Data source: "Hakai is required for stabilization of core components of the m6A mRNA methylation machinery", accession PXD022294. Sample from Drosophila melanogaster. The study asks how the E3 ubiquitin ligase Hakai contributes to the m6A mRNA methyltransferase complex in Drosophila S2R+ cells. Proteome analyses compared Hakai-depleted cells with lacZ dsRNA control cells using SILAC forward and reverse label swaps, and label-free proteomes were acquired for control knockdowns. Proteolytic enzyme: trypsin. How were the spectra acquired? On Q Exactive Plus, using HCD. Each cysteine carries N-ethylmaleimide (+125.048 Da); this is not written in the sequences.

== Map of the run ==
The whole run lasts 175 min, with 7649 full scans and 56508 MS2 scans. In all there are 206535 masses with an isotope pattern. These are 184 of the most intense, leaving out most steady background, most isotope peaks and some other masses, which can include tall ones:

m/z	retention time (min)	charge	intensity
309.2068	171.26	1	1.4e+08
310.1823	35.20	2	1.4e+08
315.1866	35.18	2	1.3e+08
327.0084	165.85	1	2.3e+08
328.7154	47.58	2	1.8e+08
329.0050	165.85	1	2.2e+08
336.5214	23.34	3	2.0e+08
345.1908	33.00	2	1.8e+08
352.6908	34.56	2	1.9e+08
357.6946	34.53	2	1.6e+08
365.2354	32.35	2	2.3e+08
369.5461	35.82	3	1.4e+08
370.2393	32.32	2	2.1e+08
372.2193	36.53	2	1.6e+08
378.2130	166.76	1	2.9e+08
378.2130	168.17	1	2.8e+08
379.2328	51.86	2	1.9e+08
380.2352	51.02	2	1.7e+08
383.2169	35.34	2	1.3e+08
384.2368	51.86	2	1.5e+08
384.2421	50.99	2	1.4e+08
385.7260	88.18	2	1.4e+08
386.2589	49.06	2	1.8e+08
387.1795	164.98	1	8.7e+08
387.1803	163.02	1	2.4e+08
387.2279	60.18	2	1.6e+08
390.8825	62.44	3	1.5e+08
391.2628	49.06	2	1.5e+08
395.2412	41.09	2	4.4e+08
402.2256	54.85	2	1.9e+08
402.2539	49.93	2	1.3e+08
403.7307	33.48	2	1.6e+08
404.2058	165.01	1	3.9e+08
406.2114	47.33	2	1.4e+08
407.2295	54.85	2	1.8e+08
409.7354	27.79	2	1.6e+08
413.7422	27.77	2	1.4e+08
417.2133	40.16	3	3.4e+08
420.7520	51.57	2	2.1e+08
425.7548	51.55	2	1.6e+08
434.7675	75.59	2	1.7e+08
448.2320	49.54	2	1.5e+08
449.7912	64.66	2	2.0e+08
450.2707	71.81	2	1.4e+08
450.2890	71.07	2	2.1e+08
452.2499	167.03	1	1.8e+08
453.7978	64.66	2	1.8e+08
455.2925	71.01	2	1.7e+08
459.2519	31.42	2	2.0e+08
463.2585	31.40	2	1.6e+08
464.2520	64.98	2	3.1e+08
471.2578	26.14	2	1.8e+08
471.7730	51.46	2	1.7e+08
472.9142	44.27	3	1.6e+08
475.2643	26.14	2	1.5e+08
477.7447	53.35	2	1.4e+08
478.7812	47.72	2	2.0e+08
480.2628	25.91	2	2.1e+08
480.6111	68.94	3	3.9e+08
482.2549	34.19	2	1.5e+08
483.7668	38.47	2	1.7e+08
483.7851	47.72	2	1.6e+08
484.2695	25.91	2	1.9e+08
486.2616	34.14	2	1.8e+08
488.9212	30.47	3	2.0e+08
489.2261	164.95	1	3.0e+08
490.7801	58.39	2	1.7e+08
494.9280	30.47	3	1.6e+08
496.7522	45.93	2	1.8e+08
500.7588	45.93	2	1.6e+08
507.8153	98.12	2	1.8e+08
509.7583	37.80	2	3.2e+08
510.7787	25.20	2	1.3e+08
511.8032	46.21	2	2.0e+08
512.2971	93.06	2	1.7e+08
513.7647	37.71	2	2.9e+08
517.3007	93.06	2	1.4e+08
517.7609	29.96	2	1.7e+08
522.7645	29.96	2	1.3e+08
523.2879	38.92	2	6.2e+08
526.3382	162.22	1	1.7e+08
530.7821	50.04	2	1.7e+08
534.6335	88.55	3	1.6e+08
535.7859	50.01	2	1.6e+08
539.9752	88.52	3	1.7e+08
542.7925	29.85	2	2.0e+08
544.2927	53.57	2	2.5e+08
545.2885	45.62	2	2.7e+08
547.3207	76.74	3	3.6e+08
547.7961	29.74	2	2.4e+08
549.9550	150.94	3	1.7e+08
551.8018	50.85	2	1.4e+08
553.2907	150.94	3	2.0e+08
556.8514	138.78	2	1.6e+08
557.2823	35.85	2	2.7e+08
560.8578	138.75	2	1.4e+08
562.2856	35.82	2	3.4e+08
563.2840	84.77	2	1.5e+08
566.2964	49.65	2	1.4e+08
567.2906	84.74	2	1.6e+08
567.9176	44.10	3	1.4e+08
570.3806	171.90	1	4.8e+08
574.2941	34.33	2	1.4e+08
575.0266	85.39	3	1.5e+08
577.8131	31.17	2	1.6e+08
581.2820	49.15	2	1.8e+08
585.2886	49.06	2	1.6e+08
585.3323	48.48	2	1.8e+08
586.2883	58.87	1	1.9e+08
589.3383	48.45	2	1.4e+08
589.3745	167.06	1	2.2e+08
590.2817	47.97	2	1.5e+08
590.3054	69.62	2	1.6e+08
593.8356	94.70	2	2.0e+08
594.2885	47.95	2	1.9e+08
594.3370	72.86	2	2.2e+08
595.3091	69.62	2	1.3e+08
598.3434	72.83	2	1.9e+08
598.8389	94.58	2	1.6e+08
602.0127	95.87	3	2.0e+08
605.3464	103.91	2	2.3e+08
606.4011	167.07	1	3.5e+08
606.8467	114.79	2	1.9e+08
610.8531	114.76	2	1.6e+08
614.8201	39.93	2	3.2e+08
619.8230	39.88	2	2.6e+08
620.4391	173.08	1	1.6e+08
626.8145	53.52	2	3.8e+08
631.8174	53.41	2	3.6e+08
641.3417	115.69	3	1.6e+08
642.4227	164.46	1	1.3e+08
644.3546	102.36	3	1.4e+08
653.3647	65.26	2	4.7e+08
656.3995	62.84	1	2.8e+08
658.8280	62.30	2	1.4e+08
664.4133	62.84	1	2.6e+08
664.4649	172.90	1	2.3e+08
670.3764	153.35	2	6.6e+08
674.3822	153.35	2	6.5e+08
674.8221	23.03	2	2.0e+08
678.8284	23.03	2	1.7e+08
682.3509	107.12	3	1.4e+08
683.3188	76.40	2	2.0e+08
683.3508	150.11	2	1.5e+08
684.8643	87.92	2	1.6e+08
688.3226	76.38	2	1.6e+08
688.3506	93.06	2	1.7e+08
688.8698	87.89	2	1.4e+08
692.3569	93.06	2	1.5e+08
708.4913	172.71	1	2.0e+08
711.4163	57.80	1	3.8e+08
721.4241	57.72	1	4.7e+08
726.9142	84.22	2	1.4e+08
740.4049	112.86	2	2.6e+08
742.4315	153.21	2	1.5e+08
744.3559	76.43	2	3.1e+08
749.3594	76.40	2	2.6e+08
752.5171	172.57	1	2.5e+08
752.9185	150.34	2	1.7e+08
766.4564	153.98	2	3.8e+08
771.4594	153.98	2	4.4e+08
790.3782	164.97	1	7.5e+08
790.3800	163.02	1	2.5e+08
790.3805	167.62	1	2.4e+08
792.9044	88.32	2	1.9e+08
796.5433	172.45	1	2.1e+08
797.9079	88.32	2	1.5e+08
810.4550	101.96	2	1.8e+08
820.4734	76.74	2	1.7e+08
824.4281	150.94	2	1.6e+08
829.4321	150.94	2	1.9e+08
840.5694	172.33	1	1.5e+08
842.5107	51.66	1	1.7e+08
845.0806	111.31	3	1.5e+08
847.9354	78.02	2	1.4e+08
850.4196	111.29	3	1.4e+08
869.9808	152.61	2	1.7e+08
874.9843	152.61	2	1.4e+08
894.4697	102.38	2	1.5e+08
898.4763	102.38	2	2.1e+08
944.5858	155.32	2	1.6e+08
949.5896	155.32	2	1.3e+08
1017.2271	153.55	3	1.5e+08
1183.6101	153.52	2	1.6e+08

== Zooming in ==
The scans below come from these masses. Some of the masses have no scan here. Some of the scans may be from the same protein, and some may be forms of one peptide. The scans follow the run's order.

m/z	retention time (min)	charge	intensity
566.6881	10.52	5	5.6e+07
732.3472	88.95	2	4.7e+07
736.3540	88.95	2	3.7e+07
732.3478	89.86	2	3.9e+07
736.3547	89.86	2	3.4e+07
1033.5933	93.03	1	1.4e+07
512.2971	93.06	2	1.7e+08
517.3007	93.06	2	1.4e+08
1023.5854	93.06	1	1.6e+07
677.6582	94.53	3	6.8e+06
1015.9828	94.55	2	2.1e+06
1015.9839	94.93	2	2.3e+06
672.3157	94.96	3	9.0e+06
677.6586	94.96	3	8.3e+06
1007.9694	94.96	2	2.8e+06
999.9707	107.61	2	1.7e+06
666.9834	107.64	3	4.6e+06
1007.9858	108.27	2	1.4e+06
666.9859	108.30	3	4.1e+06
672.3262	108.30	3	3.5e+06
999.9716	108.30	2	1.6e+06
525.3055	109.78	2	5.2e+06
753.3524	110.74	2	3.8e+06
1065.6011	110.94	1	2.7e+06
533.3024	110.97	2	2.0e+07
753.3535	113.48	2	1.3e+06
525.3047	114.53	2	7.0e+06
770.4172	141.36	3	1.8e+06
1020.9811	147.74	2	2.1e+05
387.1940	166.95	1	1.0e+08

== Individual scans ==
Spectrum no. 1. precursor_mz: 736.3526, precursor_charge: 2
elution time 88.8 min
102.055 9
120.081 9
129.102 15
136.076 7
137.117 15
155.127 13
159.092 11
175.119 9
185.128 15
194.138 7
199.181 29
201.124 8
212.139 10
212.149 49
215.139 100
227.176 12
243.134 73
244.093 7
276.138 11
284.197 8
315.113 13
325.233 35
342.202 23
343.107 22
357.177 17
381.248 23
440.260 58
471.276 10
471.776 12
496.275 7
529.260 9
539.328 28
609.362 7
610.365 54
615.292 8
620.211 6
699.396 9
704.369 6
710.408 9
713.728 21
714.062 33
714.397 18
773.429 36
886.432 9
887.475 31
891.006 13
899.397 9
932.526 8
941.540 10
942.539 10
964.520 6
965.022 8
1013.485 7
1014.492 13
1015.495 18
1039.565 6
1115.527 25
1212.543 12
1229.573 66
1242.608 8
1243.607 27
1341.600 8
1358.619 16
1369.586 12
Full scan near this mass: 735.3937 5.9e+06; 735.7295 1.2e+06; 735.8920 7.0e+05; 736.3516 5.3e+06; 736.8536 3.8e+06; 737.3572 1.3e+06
Interpreted peaks:
102.055,imm(E)
136.076,imm(Y)
137.117,y1-H2O
155.127,y1
194.138,y2-H2O
212.149,y2
215.139,a2
243.134,b2
244.093,int(EN)
315.113,int(NC-CO)
325.233,y3
343.107,int(NC)
357.177,b3
440.260,y4
539.328,y5
610.365,y6
615.292,y10^2
620.211,int(NCNY)
773.429,y7
887.475,y8
1115.527,y9
1212.543,y10-NH3
1229.573,y10
1341.600,y11-NH3
1358.619,y11
First choice: LENCNYAVDLGK(+8) (prob. 99%)
From: Fimbrin (Fim, O61604)

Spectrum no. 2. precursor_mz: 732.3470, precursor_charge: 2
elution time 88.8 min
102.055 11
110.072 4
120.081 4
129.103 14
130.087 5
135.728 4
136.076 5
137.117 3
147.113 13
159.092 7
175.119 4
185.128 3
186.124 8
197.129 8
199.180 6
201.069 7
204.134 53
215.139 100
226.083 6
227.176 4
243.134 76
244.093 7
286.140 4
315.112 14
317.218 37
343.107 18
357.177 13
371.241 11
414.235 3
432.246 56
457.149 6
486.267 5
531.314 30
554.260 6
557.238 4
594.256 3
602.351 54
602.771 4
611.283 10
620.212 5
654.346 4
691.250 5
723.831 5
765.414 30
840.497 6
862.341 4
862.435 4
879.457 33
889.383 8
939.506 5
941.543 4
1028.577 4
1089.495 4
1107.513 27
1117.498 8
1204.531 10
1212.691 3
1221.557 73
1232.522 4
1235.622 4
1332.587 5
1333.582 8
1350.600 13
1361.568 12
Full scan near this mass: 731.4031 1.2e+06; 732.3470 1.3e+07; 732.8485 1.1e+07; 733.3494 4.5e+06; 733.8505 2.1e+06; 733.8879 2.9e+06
Relative to scan 1, this peptide measures about 8.01 Da lighter. Shared peaks include that scan's b2 and b3. Moved by the same mass: that scan's y1 to 147.113, y2 to 204.134, y3 to 317.218, y4 to 432.246, y5 to 531.314.
Interpreted peaks:
102.055,imm(E)
129.103,y1-H2O
130.087,y1-NH3
136.076,imm(Y)
147.113,y1
186.124,y2-H2O
204.134,y2
215.139,a2
226.083,int(EN-H2O)
243.134,b2
244.093,int(EN)
286.140,int(AVD)
315.112,int(NC-CO)
317.218,y3
343.107,int(NC)
357.177,b3
414.235,y4-H2O
432.246,y4
457.149,int(NCN)
531.314,y5
554.260,y9^2
602.351,y6
602.771,y10-NH3^2
611.283,y10^2
620.212,int(NCNY)
723.831,precursor-NH3^2
765.414,y7
862.341,b6
862.435,y8-NH3
879.457,y8
1089.495,y9-H2O
1107.513,y9
1204.531,y10-NH3
1221.557,y10
1332.587,y11-H2O
1333.582,y11-NH3
1350.600,y11
First choice: LENCNYAVDLGK (prob. 99%)
From: Fimbrin (Fim, O61604)

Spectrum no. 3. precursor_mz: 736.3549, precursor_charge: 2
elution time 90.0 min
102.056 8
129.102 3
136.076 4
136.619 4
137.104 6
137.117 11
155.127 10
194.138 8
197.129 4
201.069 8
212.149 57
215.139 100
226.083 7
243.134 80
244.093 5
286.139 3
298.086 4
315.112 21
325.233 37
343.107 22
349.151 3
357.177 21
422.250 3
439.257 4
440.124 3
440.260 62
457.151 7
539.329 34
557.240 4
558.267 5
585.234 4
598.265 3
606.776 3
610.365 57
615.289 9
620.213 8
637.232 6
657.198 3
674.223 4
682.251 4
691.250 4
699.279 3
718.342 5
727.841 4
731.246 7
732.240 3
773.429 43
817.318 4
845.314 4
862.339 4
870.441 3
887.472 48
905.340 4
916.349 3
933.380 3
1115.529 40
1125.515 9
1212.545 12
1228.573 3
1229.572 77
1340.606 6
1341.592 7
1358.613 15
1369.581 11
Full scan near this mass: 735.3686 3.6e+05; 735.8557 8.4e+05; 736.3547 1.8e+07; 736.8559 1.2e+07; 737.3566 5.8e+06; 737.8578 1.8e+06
The same precursor as scan 1. Recurring here: scan 1's y5, y6, y7, y8, y9, y10, y10^2 and y11.
Interpreted peaks:
102.056,imm(E)
136.076,imm(Y)
137.117,y1-H2O
155.127,y1
194.138,y2-H2O
212.149,y2
215.139,a2
226.083,int(EN-H2O)
243.134,b2
244.093,int(EN)
286.139,int(AVD)
315.112,int(NC-CO)
325.233,y3
343.107,int(NC)
349.151,int(NYA)
357.177,b3
422.250,y4-H2O
440.260,y4
457.151,int(NCN)
539.329,y5
557.240,a4
558.267,y9^2
585.234,b4
606.776,y10-NH3^2
610.365,y6
615.289,y10^2
620.213,int(NCNY)
682.251,b5-NH3
699.279,b5
727.841,precursor-NH3^2
773.429,y7
845.314,b6-NH3
862.339,b6
870.441,y8-NH3
887.472,y8
916.349,b7-NH3
933.380,b7
1115.529,y9
1212.545,y10-NH3
1229.572,y10
1340.606,y11-H2O
1341.592,y11-NH3
1358.613,y11
First choice: LENCNYAVDLGK(+8) (prob. 99%)
From: Fimbrin (Fim, O61604)

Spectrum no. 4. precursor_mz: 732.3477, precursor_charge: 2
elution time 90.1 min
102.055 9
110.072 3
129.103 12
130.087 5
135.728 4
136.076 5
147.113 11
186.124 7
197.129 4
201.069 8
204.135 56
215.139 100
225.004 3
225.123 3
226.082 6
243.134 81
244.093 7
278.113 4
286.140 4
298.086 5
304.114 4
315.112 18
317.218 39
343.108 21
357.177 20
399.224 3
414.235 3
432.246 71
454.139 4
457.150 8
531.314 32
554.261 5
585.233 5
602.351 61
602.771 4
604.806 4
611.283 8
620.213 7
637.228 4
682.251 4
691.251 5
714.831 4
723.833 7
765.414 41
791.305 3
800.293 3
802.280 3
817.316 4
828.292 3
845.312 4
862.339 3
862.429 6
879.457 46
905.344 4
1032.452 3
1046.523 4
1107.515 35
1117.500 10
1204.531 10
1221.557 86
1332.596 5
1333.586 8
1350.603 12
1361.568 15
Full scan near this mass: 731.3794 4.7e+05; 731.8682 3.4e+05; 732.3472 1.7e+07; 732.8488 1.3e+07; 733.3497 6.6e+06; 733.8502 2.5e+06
Same precursor as scan 2. Shared peaks include scan 2's y6, y7, y8, y9, y9^2, y10, y10^2 and y11.
Interpreted peaks:
102.055,imm(E)
129.103,y1-H2O
130.087,y1-NH3
136.076,imm(Y)
147.113,y1
186.124,y2-H2O
204.135,y2
215.139,a2
225.123,b2-H2O
226.082,int(EN-H2O)
243.134,b2
244.093,int(EN)
278.113,int(NY)
286.140,int(AVD)
315.112,int(NC-CO)
317.218,y3
343.108,int(NC)
357.177,b3
399.224,int(AVDL)
414.235,y4-H2O
432.246,y4
457.150,int(NCN)
531.314,y5
554.261,y9^2
585.233,b4
602.351,y6
602.771,y10-NH3^2
611.283,y10^2
620.213,int(NCNY)
682.251,b5-NH3
723.833,precursor-NH3^2
765.414,y7
845.312,b6-NH3
862.339,b6
862.429,y8-NH3
879.457,y8
1032.452,b8
1107.515,y9
1204.531,y10-NH3
1221.557,y10
1332.596,y11-H2O
1333.586,y11-NH3
1350.603,y11
First choice: LENCNYAVDLGK (prob. 99%)
From: Fimbrin (Fim, O61604)

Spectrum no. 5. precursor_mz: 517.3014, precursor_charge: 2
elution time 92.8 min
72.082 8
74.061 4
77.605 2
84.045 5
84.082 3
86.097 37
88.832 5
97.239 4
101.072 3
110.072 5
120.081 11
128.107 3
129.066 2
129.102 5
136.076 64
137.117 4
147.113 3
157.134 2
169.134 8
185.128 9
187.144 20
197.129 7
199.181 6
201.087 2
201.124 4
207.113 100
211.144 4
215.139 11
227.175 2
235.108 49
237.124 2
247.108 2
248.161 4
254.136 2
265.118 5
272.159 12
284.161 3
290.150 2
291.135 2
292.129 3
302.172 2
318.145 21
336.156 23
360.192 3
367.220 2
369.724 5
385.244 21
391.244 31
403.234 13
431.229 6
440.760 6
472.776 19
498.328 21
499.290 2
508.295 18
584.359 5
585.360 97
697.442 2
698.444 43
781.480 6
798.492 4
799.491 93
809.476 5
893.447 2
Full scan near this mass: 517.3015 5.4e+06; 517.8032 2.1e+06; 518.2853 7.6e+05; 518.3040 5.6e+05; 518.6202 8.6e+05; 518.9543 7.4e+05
Interpreted peaks:
74.061,imm(T)
86.097,imm(L/I)
136.076,imm(Y)
185.128,y1
187.144,int(TL-CO)
197.129,int(TL-H2O)
199.181,int(IL-CO)
201.124,int(LS)
207.113,a2
215.139,int(TL)
227.175,int(IL)
235.108,b2
237.124,int(YT-CO)
247.108,int(YT-H2O)
265.118,int(YT)
272.159,y2
284.161,int(TLS-H2O)
302.172,int(TLS)
318.145,b3-H2O
336.156,b3
385.244,y3
391.244,y7-H2O^2
431.229,b4-H2O
472.776,y8-H2O^2
498.328,y4
508.295,precursor-H2O^2
585.360,y5
698.444,y6
781.480,y7-H2O
799.491,y7
First choice: AYTLSILSR(+10) (prob. 99%)
From: Fimbrin (Fim, O61604)

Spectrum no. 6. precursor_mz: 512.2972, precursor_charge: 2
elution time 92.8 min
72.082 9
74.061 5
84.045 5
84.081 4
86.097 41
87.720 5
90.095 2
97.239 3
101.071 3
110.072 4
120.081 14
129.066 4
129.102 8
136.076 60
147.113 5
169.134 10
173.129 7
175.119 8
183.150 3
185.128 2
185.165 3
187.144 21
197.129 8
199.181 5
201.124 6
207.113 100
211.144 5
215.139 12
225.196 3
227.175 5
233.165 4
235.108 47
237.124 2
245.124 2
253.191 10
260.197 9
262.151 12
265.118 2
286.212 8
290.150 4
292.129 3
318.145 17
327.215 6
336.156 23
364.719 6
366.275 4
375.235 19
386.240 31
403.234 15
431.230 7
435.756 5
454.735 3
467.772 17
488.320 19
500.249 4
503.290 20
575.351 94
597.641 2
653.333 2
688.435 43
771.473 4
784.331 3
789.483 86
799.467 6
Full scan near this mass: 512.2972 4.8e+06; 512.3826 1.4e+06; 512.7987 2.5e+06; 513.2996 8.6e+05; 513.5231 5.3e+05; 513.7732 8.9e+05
Relative to scan 5, the neutral mass is about 10.01 Da lighter. The peaks in common include that scan's b2 and b3. Shifted by that mass: scan 5's y1 to 175.119, y2 to 262.151, y3 to 375.235, y4 to 488.320, y5 to 575.351.
Interpreted peaks:
74.061,imm(T)
86.097,imm(L/I)
136.076,imm(Y)
173.129,int(LS-CO)
175.119,y1
187.144,int(TL-CO)
197.129,int(TL-H2O)
199.181,int(IL-CO)
201.124,int(LS)
207.113,a2
215.139,int(TL)
227.175,int(IL)
235.108,b2
237.124,int(YT-CO)
245.124,y2-NH3
262.151,y2
265.118,int(YT)
318.145,b3-H2O
336.156,b3
375.235,y3
386.240,y7-H2O^2
431.230,b4-H2O
467.772,y8-H2O^2
488.320,y4
503.290,precursor-H2O^2
575.351,y5
688.435,y6
771.473,y7-H2O
789.483,y7
First choice: AYTLSILSR (prob. 99%)
From: Fimbrin (Fim, O61604)

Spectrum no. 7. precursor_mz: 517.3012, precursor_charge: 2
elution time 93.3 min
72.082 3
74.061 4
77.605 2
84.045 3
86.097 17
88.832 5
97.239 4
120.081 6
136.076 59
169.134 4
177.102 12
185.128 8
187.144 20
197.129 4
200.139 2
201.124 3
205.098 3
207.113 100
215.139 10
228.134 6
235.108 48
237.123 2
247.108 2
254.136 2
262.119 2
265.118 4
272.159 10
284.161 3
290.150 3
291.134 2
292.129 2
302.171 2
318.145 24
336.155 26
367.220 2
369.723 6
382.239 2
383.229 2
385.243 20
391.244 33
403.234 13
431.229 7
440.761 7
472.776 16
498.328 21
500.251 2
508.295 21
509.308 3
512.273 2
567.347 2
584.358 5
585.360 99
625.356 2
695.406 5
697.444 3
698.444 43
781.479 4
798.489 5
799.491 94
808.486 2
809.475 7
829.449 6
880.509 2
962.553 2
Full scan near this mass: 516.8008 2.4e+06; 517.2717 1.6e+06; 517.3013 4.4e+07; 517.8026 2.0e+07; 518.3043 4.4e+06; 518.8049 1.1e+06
The same precursor as scan 5 and at about the same time. Shared peaks include scan 5's b3, y1, y2, y3, y4, y5, y6 and y7.
Interpreted peaks:
74.061,imm(T)
86.097,imm(L/I)
136.076,imm(Y)
185.128,y1
187.144,int(TL-CO)
197.129,int(TL-H2O)
201.124,int(LS)
207.113,a2
215.139,int(TL)
235.108,b2
237.123,int(YT-CO)
247.108,int(YT-H2O)
265.118,int(YT)
272.159,y2
284.161,int(TLS-H2O)
302.171,int(TLS)
318.145,b3-H2O
336.155,b3
385.243,y3
391.244,y7-H2O^2
431.229,b4-H2O
472.776,y8-H2O^2
498.328,y4
508.295,precursor-H2O^2
567.347,y5-H2O
585.360,y5
698.444,y6
781.479,y7-H2O
799.491,y7
962.553,y8
First choice: AYTLSILSR(+10) (prob. 99%)
From: Fimbrin (Fim, O61604)

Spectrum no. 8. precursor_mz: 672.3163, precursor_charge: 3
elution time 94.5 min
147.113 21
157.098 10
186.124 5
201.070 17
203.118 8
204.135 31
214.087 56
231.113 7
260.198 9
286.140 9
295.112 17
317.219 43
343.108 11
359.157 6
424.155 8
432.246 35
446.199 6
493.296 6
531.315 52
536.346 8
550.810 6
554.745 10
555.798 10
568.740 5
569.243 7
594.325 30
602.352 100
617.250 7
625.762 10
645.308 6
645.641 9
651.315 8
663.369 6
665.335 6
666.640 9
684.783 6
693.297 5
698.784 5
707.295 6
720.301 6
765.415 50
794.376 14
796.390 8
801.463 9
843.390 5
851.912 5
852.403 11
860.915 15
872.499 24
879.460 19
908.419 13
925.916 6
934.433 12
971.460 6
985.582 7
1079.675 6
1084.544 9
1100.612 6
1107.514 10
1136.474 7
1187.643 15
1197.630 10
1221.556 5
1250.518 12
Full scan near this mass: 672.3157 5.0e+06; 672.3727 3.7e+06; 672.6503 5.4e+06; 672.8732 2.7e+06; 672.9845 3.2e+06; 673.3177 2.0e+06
Compared with scan 4, this peptide measures about 551.25 Da heavier. Shared peaks include scan 4's y3, y4, y5, y6, y7, y8, y9 and y10. Moved by the same mass: that scan's b2 to 794.376 (b6 here), b3 to 908.419 (b7 here), b4 to 1136.474 (b8 here).
Interpreted peaks:
147.113,y1
186.124,y2-H2O
204.135,y2
231.113,b2-CH4SO
286.140,int(AVD)
295.112,b2
317.219,y3
343.108,int(NC)
424.155,b3
432.246,y4
446.199,b7-NH3^2
531.315,y5
568.740,b8^2
602.352,y6
617.250,b9-NH3^2
625.762,b9^2
665.335,b5
666.640,precursor-NH3^3
698.784,b10-NH3^2
707.295,b10^2
765.415,y7
794.376,b6
796.390,y13^2
851.912,y14-H2O^2
852.403,y14-NH3^2
860.915,y14^2
879.460,y8
908.419,b7
925.916,b15-H2O^2
934.433,y15^2
1107.514,y9
1136.474,b8
1221.556,y10
1250.518,b9
First choice: FM(ox)EKLENCNYAVDLGK (prob. 99%)
From: Fimbrin (Fim, O61604)

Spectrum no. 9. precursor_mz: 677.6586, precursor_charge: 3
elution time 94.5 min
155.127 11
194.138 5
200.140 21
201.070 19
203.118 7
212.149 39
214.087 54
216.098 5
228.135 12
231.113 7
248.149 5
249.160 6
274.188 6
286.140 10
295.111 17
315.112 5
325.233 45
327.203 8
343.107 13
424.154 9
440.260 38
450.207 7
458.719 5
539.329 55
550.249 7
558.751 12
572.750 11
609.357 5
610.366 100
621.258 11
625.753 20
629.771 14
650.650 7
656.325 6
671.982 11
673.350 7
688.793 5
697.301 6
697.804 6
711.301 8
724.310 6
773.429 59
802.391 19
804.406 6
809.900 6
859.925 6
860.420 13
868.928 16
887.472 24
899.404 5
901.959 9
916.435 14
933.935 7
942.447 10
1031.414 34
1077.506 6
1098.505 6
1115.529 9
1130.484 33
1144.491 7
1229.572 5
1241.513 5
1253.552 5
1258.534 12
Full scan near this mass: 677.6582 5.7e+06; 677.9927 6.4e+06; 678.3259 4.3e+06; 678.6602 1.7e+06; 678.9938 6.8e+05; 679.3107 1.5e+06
Compared with scan 8, this peptide measures about 16.03 Da heavier. Recurring here: scan 8's b2 and b3. Shifted by that mass, divided by the ion's charge: scan 8's y13^2 to 804.406, y14^2 to 868.928, y15^2 to 942.447.
Interpreted peaks:
155.127,y1
194.138,y2-H2O
212.149,y2
231.113,b2-CH4SO
286.140,int(AVD)
295.111,b2
315.112,int(NC-CO)
325.233,y3
343.107,int(NC)
424.154,b3
440.260,y4
450.207,b7-NH3^2
458.719,b7^2
539.329,y5
572.750,b8^2
610.366,y6
621.258,b9-NH3^2
629.771,b9^2
656.325,b5-NH3
671.982,precursor-NH3^3
673.350,b5
711.301,b10^2
773.429,y7
802.391,b6
804.406,y13^2
859.925,y14-H2O^2
860.420,y14-NH3^2
868.928,y14^2
887.472,y8
899.404,b7-NH3
916.435,b7
933.935,y15-NH3^2
942.447,y15^2
1098.505,y9-NH3
1115.529,y9
1144.491,b8
1229.572,y10
1241.513,b9-NH3
1258.534,b9
First choice: FM(ox)EK(+8)LENCNYAVDLGK(+8) (prob. 99%)
From: Fimbrin (Fim, O61604)

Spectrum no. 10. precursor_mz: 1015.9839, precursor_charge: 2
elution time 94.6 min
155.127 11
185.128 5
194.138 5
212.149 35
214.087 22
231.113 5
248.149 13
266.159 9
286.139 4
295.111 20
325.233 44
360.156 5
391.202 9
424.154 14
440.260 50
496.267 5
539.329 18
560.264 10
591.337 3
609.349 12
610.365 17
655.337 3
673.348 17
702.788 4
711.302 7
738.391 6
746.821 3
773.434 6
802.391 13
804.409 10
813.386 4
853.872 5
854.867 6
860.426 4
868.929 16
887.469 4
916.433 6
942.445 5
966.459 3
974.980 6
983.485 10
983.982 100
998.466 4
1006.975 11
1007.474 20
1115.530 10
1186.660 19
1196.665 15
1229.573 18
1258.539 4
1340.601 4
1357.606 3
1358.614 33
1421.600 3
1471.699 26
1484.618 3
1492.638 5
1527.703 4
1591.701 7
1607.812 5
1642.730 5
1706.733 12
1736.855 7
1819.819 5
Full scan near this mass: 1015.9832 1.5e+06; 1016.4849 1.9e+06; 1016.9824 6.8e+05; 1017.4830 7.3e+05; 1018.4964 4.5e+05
Same neutral mass as scan 9, in a different charge state and at about the same time. The peaks in common include that scan's y6, y7, y8, y9, y10, y13^2, y14^2 and y15^2.
Interpreted peaks:
155.127,y1
194.138,y2-H2O
212.149,y2
231.113,b2-CH4SO
248.149,int(EK(+8)-H2O)
266.159,int(EK(+8))
286.139,int(AVD)
295.111,b2
325.233,y3
360.156,b3-CH4SO
424.154,b3
440.260,y4
496.267,b4-CH4SO
539.329,y5
560.264,b4
609.349,b5-CH4SO
610.365,y6
655.337,b5-H2O
673.348,b5
702.788,b10-NH3^2
711.302,b10^2
738.391,b6-CH4SO
746.821,b11^2
773.434,y7
802.391,b6
804.409,y13^2
853.872,b13^2
868.929,y14^2
887.469,y8
916.433,b7
942.445,y15^2
983.982,precursor-CH4SO^2
1006.975,precursor-H2O^2
1007.474,precursor-NH3^2
1115.530,y9
1229.573,y10
1258.539,b9
1340.601,y11-H2O
1357.606,b10-CH4SO
1358.614,y11
1421.600,b10
1471.699,y12
1492.638,b11
1527.703,b12-CH4SO
1591.701,b12
1607.812,y13
1642.730,b13-CH4SO
1706.733,b13
1736.855,y14
1819.819,b14
First choice: FM(ox)EK(+8)LENCNYAVDLGK(+8) (prob. 99%)
From: Fimbrin (Fim, O61604)

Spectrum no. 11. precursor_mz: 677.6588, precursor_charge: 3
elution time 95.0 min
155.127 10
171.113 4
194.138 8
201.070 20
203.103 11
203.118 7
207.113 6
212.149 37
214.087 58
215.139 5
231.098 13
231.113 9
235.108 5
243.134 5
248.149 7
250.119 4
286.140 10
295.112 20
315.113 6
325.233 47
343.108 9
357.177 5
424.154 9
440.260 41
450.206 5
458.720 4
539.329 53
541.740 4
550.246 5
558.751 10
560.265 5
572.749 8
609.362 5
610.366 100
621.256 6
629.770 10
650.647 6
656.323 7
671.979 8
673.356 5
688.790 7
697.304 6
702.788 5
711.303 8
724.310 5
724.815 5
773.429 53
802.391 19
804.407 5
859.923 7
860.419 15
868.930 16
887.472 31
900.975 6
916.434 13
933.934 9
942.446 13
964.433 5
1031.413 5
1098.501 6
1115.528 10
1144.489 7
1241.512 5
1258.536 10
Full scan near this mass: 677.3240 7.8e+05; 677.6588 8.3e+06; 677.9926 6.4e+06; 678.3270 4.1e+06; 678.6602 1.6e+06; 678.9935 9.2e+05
Same precursor as scan 9 and at about the same time. The peaks in common include that scan's y5, y6, y7, y8, y9, y13^2, y14^2 and y15^2.
Interpreted peaks:
155.127,y1
171.113,int(AV)
194.138,y2-H2O
207.113,int(YA-CO)
212.149,y2
215.139,int(LE-CO)
231.113,b2-CH4SO
235.108,int(YA)
243.134,int(LE)
286.140,int(AVD)
295.112,b2
315.113,int(NC-CO)
325.233,y3
343.108,int(NC)
357.177,int(LEN)
424.154,b3
440.260,y4
450.206,b7-NH3^2
458.720,b7^2
539.329,y5
560.265,b4
572.749,b8^2
610.366,y6
621.256,b9-NH3^2
629.770,b9^2
656.323,b5-NH3
671.979,precursor-NH3^3
702.788,b10-NH3^2
711.303,b10^2
773.429,y7
802.391,b6
804.407,y13^2
859.923,y14-H2O^2
860.419,y14-NH3^2
868.930,y14^2
887.472,y8
916.434,b7
933.934,y15-NH3^2
942.446,y15^2
1098.501,y9-NH3
1115.528,y9
1144.489,b8
1241.512,b9-NH3
1258.536,b9
First choice: FM(ox)EK(+8)LENCNYAVDLGK(+8) (prob. 99%)
From: Fimbrin (Fim, O61604)

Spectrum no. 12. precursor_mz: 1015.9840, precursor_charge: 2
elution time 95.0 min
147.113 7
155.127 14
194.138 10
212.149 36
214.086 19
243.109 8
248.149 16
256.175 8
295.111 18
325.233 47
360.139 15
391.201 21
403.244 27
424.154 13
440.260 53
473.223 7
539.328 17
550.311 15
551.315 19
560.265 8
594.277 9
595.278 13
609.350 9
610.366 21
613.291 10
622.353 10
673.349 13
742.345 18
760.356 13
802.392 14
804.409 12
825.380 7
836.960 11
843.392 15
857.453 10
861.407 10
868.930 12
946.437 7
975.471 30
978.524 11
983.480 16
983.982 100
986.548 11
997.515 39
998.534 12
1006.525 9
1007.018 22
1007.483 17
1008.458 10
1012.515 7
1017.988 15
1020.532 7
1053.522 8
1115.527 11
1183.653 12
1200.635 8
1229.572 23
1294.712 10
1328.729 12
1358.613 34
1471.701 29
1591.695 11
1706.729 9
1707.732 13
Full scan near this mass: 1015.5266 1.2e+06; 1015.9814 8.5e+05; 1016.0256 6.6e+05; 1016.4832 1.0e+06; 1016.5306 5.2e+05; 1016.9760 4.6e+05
Same precursor as scan 10 and at about the same time. Recurring here: that scan's y5, y6, y9, y10, y11, y12, y13^2 and y14^2.
Interpreted peaks:
155.127,y1
194.138,y2-H2O
212.149,y2
295.111,b2
325.233,y3
424.154,b3
440.260,y4
539.328,y5
560.265,b4
609.350,b5-CH4SO
610.366,y6
673.349,b5
802.392,b6
804.409,y13^2
868.930,y14^2
983.982,precursor-CH4SO^2
1115.527,y9
1229.572,y10
1358.613,y11
1471.701,y12
1591.695,b12
1706.729,b13
1707.732,b13+i
First choice: FM(ox)EK(+8)LENCNYAVDLGK(+8) (prob. 99%)
From: Fimbrin (Fim, O61604)

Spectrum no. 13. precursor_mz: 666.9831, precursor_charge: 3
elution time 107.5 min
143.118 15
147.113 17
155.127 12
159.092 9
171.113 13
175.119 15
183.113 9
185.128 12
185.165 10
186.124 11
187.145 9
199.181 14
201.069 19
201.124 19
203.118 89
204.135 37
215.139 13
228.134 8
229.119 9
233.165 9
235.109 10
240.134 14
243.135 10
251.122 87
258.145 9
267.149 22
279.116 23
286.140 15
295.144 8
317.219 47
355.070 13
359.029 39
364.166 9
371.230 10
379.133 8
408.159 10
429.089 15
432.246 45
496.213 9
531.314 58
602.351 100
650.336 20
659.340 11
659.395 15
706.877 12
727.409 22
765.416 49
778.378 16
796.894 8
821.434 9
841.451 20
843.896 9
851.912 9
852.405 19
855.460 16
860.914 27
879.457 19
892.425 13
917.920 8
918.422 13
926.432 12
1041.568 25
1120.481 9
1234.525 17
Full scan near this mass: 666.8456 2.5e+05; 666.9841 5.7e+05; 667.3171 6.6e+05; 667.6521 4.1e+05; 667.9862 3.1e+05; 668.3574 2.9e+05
Relative to scan 8, the neutral mass is about 16.00 Da lighter. Shared peaks include that scan's y2, y3, y4, y5, y6, y7, y8 and y14^2. Moved by the same mass: scan 8's b2 to 279.116, b3 to 408.159, b6 to 778.378, b7 to 892.425, b8 to 1120.481.
Interpreted peaks:
143.118,int(AV-CO)
147.113,y1
171.113,int(AV)
186.124,y2-H2O
201.124,int(DL-CO)
204.135,y2
215.139,int(LE-CO)
229.119,int(DL)
235.109,int(YA)
240.134,int(EK-H2O)
243.135,int(LE)
251.122,a2
258.145,int(EK)
279.116,b2
286.140,int(AVD)
317.219,y3
371.230,int(EKL)
408.159,b3
432.246,y4
531.314,y5
602.351,y6
765.416,y7
778.378,b6
851.912,y14-H2O^2
852.405,y14-NH3^2
860.914,y14^2
879.457,y8
892.425,b7
926.432,y15^2
1120.481,b8
1234.525,b9
First choice: FMEKLENCNYAVDLGK (prob. 99%)
From: Fimbrin (Fim, O61604)

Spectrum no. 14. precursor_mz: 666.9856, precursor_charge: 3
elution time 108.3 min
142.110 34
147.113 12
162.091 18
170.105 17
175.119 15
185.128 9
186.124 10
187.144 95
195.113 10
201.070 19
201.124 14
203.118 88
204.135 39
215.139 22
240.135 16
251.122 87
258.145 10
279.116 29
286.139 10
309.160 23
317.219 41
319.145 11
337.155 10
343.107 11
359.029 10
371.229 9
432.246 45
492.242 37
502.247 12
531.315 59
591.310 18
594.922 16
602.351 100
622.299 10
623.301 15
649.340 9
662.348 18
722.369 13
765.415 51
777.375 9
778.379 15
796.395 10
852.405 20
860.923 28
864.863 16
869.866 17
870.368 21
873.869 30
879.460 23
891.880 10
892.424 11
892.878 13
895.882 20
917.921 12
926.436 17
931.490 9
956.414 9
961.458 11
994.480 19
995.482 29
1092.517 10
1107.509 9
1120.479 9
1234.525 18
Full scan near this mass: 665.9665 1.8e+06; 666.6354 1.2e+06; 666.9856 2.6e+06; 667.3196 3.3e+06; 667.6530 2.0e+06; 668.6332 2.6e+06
Same precursor as scan 13. Shared peaks include that scan's y3, y4, y5, y6, y7, y8, y14^2 and y15^2.
Interpreted peaks:
147.113,y1
186.124,y2-H2O
204.135,y2
240.135,int(EK-H2O)
251.122,a2
258.145,int(EK)
279.116,b2
286.139,int(AVD)
317.219,y3
343.107,int(NC)
371.229,int(EKL)
432.246,y4
531.315,y5
602.351,y6
649.340,b5
765.415,y7
778.379,b6
796.395,y13^2
852.405,y14-NH3^2
860.923,y14^2
879.460,y8
892.424,b7
926.436,y15^2
1107.509,y9
1120.479,b8
1234.525,b9
First choice: FMEKLENCNYAVDLGK (prob. 99%)
From: Fimbrin (Fim, O61604)

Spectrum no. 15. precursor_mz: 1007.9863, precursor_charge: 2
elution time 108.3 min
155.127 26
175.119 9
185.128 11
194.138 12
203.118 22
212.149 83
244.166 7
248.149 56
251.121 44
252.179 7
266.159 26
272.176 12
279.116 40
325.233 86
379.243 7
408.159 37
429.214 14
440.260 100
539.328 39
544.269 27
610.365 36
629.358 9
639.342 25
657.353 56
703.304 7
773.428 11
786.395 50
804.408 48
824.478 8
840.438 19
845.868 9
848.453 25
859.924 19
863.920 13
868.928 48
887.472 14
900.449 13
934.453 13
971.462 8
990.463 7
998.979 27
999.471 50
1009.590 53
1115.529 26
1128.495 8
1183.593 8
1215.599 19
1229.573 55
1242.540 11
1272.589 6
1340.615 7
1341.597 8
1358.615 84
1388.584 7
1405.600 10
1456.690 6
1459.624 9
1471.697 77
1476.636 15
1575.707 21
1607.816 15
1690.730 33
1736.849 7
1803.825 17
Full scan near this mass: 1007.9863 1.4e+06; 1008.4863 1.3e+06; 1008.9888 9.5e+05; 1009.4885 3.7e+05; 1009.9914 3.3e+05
Against scan 10, the neutral mass is about 16.00 Da lighter. The peaks in common include that scan's y9, y10, y11, y12, y13, y13^2, y14 and y14^2. Shifted by that mass: that scan's b2 to 279.116, b3 to 408.159, b4 to 544.269, b5 to 657.353, b6 to 786.395.
Interpreted peaks:
155.127,y1
194.138,y2-H2O
212.149,y2
248.149,int(EK(+8)-H2O)
251.121,a2
266.159,int(EK(+8))
279.116,b2
325.233,y3
379.243,int(EK(+8)L)
408.159,b3
440.260,y4
539.328,y5
544.269,b4
610.365,y6
629.358,a5
639.342,b5-H2O
657.353,b5
703.304,b10^2
773.428,y7
786.395,b6
804.408,y13^2
845.868,b13^2
859.924,y14-H2O^2
868.928,y14^2
887.472,y8
934.453,y15^2
998.979,precursor-H2O^2
999.471,precursor-NH3^2
1115.529,y9
1128.495,b8
1229.573,y10
1242.540,b9
1340.615,y11-H2O
1341.597,y11-NH3
1358.615,y11
1388.584,b10-NH3
1405.600,b10
1459.624,b11-NH3
1471.697,y12
1476.636,b11
1575.707,b12
1607.816,y13
1690.730,b13
1736.849,y14
1803.825,b14
First choice: FMEK(+8)LENCNYAVDLGK(+8) (prob. 99%)
From: Fimbrin (Fim, O61604)

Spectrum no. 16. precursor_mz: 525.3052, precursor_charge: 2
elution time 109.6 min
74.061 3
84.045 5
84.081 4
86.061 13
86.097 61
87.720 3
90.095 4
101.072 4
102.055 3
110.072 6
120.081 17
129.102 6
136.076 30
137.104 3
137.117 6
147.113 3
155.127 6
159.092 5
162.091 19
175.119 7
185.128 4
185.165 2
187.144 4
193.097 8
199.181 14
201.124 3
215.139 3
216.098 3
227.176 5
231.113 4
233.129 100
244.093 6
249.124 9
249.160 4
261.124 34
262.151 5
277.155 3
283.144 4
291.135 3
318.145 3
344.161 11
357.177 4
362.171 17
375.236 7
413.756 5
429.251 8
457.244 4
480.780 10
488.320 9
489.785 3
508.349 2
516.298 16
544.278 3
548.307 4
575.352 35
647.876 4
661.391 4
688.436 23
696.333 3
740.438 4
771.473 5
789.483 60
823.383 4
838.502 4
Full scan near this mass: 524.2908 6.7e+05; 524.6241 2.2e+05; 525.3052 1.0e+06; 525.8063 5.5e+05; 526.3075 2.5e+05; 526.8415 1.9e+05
Compared with scan 6, the neutral mass is about 26.02 Da heavier. Shared peaks include that scan's y1, y2, y3, y4, y5, y6 and y7. Shifted by that mass: scan 6's b2 to 261.124, b3 to 362.171.
Interpreted peaks:
74.061,imm(T)
86.097,imm(L/I)
136.076,imm(Y)
175.119,y1
187.144,int(TL-CO)
199.181,int(IL-CO)
201.124,int(LS)
215.139,int(TL)
227.176,int(IL)
233.129,a2
261.124,b2
262.151,y2
344.161,b3-H2O
362.171,b3
375.236,y3
457.244,b4-H2O
488.320,y4
516.298,precursor-H2O^2
544.278,b5-H2O
575.352,y5
688.436,y6
771.473,y7-H2O
789.483,y7
First choice: (+26)-AYTLSILSR (prob. 60%)
From: Fimbrin (Fim, O61604), if the peptide is right

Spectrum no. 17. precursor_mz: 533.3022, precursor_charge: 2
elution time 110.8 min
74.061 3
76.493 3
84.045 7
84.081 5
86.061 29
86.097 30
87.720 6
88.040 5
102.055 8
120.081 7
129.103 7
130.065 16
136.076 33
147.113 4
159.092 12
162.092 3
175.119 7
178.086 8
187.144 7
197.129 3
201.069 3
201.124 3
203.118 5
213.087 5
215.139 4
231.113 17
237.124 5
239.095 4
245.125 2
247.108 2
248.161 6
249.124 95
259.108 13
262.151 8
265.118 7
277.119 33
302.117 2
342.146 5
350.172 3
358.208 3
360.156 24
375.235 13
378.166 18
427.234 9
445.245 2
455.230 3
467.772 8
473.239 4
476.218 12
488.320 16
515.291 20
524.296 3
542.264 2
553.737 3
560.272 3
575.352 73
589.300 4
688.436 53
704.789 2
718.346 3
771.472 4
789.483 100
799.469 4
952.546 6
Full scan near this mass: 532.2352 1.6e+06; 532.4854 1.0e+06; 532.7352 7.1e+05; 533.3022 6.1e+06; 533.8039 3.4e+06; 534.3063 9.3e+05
Compared with scan 6, this peptide measures about 42.01 Da heavier. The peaks in common include that scan's y1, y2, y3, y4, y5, y6 and y7. Shifted by that mass: that scan's b2 to 277.119, b3 to 378.166.
Interpreted peaks:
74.061,imm(T)
86.061,a1
86.097,imm(L/I)
136.076,imm(Y)
175.119,y1
187.144,int(TL-CO)
197.129,int(TL-H2O)
201.124,int(LS)
215.139,int(TL)
237.124,int(YT-CO)
245.125,y2-NH3
247.108,int(YT-H2O)
249.124,a2
259.108,b2-H2O
262.151,y2
265.118,int(YT)
277.119,b2
350.172,a3
358.208,y3-NH3
360.156,b3-H2O
375.235,y3
378.166,b3
467.772,y8-H2O^2
473.239,b4-H2O
488.320,y4
524.296,precursor-H2O^2
560.272,b5-H2O
575.352,y5
688.436,y6
771.472,y7-H2O
789.483,y7
952.546,y8
First choice: (ac)-AYTLSILSR (prob. 85%)
From: Fimbrin (Fim, O61604)

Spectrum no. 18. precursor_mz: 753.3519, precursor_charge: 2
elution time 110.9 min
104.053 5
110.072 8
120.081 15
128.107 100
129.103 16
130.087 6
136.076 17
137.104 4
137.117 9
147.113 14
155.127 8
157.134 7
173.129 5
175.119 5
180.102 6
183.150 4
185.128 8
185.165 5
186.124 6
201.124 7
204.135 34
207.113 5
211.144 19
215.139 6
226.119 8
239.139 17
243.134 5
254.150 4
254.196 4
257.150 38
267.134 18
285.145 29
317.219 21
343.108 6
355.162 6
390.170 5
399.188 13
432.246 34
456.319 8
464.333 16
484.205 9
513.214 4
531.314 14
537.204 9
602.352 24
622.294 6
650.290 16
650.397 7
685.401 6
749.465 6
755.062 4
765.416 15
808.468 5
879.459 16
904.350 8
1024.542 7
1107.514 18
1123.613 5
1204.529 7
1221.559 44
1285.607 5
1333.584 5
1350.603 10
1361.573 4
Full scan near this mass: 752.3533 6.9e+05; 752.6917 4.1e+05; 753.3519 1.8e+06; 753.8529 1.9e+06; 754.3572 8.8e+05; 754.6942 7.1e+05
Against scan 4, the neutral mass is about 42.01 Da heavier. The peaks in common include that scan's y4, y5, y6, y7, y8, y9, y10 and y11. Moved by the same mass: that scan's b2 to 285.145, b3 to 399.188, b6 to 904.350.
Interpreted peaks:
128.107,a1
129.103,y1-H2O
130.087,y1-NH3
136.076,imm(Y)
147.113,y1
186.124,y2-H2O
204.135,y2
257.150,a2
267.134,b2-H2O
285.145,b2
317.219,y3
343.108,int(NC)
399.188,b3
432.246,y4
531.314,y5
602.352,y6
765.416,y7
879.459,y8
904.350,b6
1107.514,y9
1204.529,y10-NH3
1221.559,y10
1333.584,y11-NH3
1350.603,y11
First choice: (ac)-LENCNYAVDLGK (prob. 80%)
From: Fimbrin (Fim, O61604), if the peptide is right

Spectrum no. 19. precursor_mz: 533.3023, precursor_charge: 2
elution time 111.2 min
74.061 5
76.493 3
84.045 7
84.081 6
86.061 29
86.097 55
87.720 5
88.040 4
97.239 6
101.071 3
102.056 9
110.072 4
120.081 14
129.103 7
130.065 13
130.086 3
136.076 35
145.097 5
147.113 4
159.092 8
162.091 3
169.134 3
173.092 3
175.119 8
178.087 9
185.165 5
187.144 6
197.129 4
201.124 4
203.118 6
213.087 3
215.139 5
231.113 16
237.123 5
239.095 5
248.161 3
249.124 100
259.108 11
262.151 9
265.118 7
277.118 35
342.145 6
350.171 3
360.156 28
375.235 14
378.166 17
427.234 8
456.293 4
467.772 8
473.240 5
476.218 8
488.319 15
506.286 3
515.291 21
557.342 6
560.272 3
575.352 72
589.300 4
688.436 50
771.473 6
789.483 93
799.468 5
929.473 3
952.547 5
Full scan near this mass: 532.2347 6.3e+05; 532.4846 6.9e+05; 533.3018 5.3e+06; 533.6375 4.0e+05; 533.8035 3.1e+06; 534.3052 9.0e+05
Same precursor as scan 17 and at about the same time. The peaks in common include that scan's y1, y2, y3, y4, y5, y6, y7 and y8.
Interpreted peaks:
74.061,imm(T)
86.061,a1
86.097,imm(L/I)
136.076,imm(Y)
175.119,y1
187.144,int(TL-CO)
197.129,int(TL-H2O)
201.124,int(LS)
215.139,int(TL)
237.123,int(YT-CO)
249.124,a2
259.108,b2-H2O
262.151,y2
265.118,int(YT)
277.118,b2
350.171,a3
360.156,b3-H2O
375.235,y3
378.166,b3
467.772,y8-H2O^2
473.240,b4-H2O
488.319,y4
557.342,y5-H2O
560.272,b5-H2O
575.352,y5
688.436,y6
771.473,y7-H2O
789.483,y7
952.547,y8
First choice: (ac)-AYTLSILSR (prob. 80%)
From: Fimbrin (Fim, O61604), if the peptide is right

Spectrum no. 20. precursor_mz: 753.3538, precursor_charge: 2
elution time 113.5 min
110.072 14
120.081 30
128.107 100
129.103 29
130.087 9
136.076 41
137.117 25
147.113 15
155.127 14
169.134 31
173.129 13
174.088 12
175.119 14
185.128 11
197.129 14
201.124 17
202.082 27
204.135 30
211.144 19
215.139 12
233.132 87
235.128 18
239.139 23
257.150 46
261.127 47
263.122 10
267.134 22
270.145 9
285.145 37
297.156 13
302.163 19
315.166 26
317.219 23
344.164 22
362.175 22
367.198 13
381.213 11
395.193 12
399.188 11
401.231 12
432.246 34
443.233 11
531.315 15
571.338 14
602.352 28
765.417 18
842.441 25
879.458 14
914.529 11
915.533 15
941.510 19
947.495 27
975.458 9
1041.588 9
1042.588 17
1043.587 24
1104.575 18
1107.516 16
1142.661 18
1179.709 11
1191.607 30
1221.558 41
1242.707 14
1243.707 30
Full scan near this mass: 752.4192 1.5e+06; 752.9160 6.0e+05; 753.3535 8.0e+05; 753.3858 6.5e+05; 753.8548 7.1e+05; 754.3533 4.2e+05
Compared with scan 4, this peptide measures about 42.01 Da heavier. Recurring here: scan 4's y3, y4, y5, y6, y7, y8, y9 and y10. Moved by the same mass: scan 4's b2 to 285.145, b3 to 399.188.
Interpreted peaks:
128.107,a1
129.103,y1-H2O
130.087,y1-NH3
136.076,imm(Y)
147.113,y1
204.135,y2
257.150,a2
267.134,b2-H2O
285.145,b2
317.219,y3
399.188,b3
432.246,y4
531.315,y5
602.352,y6
765.417,y7
879.458,y8
1107.516,y9
1221.558,y10
First choice: (ac)-LENCNYAVDLGK (prob. 75%)
From: Fimbrin (Fim, O61604), if the peptide is right

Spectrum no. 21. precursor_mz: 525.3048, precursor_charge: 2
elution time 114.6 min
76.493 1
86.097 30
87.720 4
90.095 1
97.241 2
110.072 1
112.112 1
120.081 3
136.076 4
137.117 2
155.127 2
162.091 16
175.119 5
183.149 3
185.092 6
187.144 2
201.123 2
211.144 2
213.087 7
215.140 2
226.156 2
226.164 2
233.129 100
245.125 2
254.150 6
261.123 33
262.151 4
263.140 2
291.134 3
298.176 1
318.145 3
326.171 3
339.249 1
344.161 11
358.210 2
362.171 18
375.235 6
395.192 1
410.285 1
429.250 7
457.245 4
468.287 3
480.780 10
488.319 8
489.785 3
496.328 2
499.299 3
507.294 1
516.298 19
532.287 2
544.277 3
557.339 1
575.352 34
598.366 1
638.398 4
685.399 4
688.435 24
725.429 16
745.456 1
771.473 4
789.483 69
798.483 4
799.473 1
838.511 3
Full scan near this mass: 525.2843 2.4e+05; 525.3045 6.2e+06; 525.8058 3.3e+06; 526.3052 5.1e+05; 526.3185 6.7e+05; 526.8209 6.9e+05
Relative to scan 6, this peptide measures about 26.02 Da heavier. The peaks in common include that scan's y1, y2, y3, y4, y5, y6 and y7. Moved by the same mass: scan 6's b2 to 261.123, b3 to 362.171.
Interpreted peaks:
86.097,imm(L/I)
136.076,imm(Y)
175.119,y1
187.144,int(TL-CO)
201.123,int(LS)
215.140,int(TL)
233.129,a2
245.125,y2-NH3
261.123,b2
262.151,y2
344.161,b3-H2O
358.210,y3-NH3
362.171,b3
375.235,y3
457.245,b4-H2O
488.319,y4
516.298,precursor-H2O^2
544.277,b5-H2O
557.339,y5-H2O
575.352,y5
688.435,y6
771.473,y7-H2O
789.483,y7
First choice: (+26)-AYTLSILSR (prob. 70%)
From: Fimbrin (Fim, O61604), if the peptide is right

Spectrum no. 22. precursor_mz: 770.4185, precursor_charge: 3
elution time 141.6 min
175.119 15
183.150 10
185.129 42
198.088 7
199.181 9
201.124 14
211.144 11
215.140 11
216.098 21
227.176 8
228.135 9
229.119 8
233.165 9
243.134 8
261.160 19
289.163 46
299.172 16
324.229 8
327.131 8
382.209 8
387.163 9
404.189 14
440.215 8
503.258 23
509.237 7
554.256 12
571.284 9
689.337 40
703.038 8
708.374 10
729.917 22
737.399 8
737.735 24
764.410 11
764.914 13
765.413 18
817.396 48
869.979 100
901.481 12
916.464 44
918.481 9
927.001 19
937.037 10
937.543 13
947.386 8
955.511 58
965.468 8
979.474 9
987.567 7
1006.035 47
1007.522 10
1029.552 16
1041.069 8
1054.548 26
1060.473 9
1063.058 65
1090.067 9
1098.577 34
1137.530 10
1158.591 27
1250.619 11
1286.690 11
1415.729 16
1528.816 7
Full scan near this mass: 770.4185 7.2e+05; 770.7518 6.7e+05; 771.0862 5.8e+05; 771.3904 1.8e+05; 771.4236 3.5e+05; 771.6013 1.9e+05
Interpreted peaks:
175.119,y1
183.150,int(PI-CO)
185.129,b2
198.088,int(NT-H2O)
199.181,int(II-CO)
211.144,int(PI)
215.140,int(IE-CO)
216.098,int(NT)
227.176,int(II)
228.135,int(VQ)
243.134,int(IE)
289.163,y2
299.172,b3
324.229,int(PII)
382.209,b4-H2O
387.163,y3-NH3
404.189,y3
440.215,b5-NH3
503.258,y4
554.256,b6-NH3
571.284,b6
689.337,y5
708.374,y11^2
764.410,precursor-H2O^3
764.914,y12^2
765.413,y12^2+i
817.396,y6
869.979,y14^2
916.464,y7
918.481,y15-NH3^2
927.001,y15^2
955.511,y16^2
1006.035,y17^2
1029.552,y8
1054.548,y18-NH3^2
1063.058,y18^2
1090.067,y19-NH3^2
1098.577,y19^2
1158.591,y9
1286.690,y10
1415.729,y11
1528.816,y12
First choice: LANTGNPIIEKEIVQWVN(deam)NR (prob. 95%)
From: Fimbrin (Fim, O61604)

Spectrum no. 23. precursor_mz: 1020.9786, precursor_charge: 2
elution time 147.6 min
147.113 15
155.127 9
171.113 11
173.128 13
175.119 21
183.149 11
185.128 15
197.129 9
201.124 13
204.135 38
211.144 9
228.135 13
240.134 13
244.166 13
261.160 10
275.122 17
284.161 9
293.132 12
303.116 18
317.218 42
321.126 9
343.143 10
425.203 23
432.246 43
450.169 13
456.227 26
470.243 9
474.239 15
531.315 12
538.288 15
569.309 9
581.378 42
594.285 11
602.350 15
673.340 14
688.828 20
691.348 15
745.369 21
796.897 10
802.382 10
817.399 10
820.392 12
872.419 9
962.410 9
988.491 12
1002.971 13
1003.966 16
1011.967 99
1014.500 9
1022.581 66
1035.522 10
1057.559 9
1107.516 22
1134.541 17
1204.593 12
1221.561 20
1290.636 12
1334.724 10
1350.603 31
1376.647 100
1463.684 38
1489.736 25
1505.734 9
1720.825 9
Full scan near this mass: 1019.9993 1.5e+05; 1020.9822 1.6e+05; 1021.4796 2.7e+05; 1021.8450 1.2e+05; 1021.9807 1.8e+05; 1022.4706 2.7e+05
Compared with scan 8, this peptide measures about 26.02 Da heavier. Shared peaks include that scan's y1, y2, y3, y4, y5, y6, y9 and y10. Moved by the same mass: scan 8's b2 to 321.126, b3 to 450.169, b5 to 691.348, b6 to 820.392.
Interpreted peaks:
147.113,y1
204.135,y2
293.132,a2
303.116,b2-H2O
317.218,y3
321.126,b2
432.246,y4
450.169,b3
531.315,y5
602.350,y6
673.340,b5-H2O
691.348,b5
802.382,b6-H2O
820.392,b6
1011.967,precursor-H2O^2
1107.516,y9
1221.561,y10
1350.603,y11
1463.684,y12
1720.825,y14
First choice: (+26)-FM(ox)EKLENCNYAVDLGK (prob. 90%)
From: Fimbrin (Fim, O61604)

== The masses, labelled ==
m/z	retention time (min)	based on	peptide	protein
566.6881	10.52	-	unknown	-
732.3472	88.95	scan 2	LENCNYAVDLGK	Fim
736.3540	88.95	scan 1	LENCNYAVDLGK(+8)	Fim
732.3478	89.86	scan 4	LENCNYAVDLGK	Fim
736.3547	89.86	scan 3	LENCNYAVDLGK(+8)	Fim
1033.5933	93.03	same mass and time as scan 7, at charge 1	AYTLSILSR(+10)	Fim
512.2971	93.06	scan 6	AYTLSILSR	Fim
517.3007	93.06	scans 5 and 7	AYTLSILSR(+10)	Fim
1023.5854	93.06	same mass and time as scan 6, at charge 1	AYTLSILSR	Fim
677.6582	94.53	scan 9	FM(ox)EK(+8)LENCNYAVDLGK(+8)	Fim
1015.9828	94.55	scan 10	FM(ox)EK(+8)LENCNYAVDLGK(+8)	Fim
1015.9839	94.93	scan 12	FM(ox)EK(+8)LENCNYAVDLGK(+8)	Fim
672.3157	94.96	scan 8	FM(ox)EKLENCNYAVDLGK	Fim
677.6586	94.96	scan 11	FM(ox)EK(+8)LENCNYAVDLGK(+8)	Fim
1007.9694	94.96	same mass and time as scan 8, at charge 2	FM(ox)EKLENCNYAVDLGK	Fim
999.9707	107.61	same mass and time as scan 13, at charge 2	FMEKLENCNYAVDLGK	Fim
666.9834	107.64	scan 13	FMEKLENCNYAVDLGK	Fim
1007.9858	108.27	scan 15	FMEK(+8)LENCNYAVDLGK(+8)	Fim
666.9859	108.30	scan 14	FMEKLENCNYAVDLGK	Fim
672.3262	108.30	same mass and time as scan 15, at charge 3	FMEK(+8)LENCNYAVDLGK(+8)	Fim
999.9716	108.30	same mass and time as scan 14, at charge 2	FMEKLENCNYAVDLGK	Fim
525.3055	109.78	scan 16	(+26)-AYTLSILSR (uncertain)	Fim, if the peptide is right
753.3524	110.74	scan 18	(ac)-LENCNYAVDLGK (uncertain)	Fim, if the peptide is right
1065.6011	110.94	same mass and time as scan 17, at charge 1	(ac)-AYTLSILSR	Fim
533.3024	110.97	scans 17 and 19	(ac)-AYTLSILSR	Fim
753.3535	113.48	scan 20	(ac)-LENCNYAVDLGK (uncertain)	Fim, if the peptide is right
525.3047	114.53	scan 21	(+26)-AYTLSILSR (uncertain)	Fim, if the peptide is right
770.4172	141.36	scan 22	LANTGNPIIEKEIVQWVN(deam)NR	Fim
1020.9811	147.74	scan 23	(+26)-FM(ox)EKLENCNYAVDLGK	Fim
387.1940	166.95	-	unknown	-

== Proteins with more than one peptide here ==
- Scans 1, 2, 3, 4, 5, 6, 7, 8, 9, 10, 11, 12, 13, 14, 15, 17, 22 and 23: 4 peptides of Fimbrin (Fim, O61604). These scans cover residues 450-465 and 497-525 of its 640 residues. Scans 16, 18, 19, 20 and 21 may belong here too.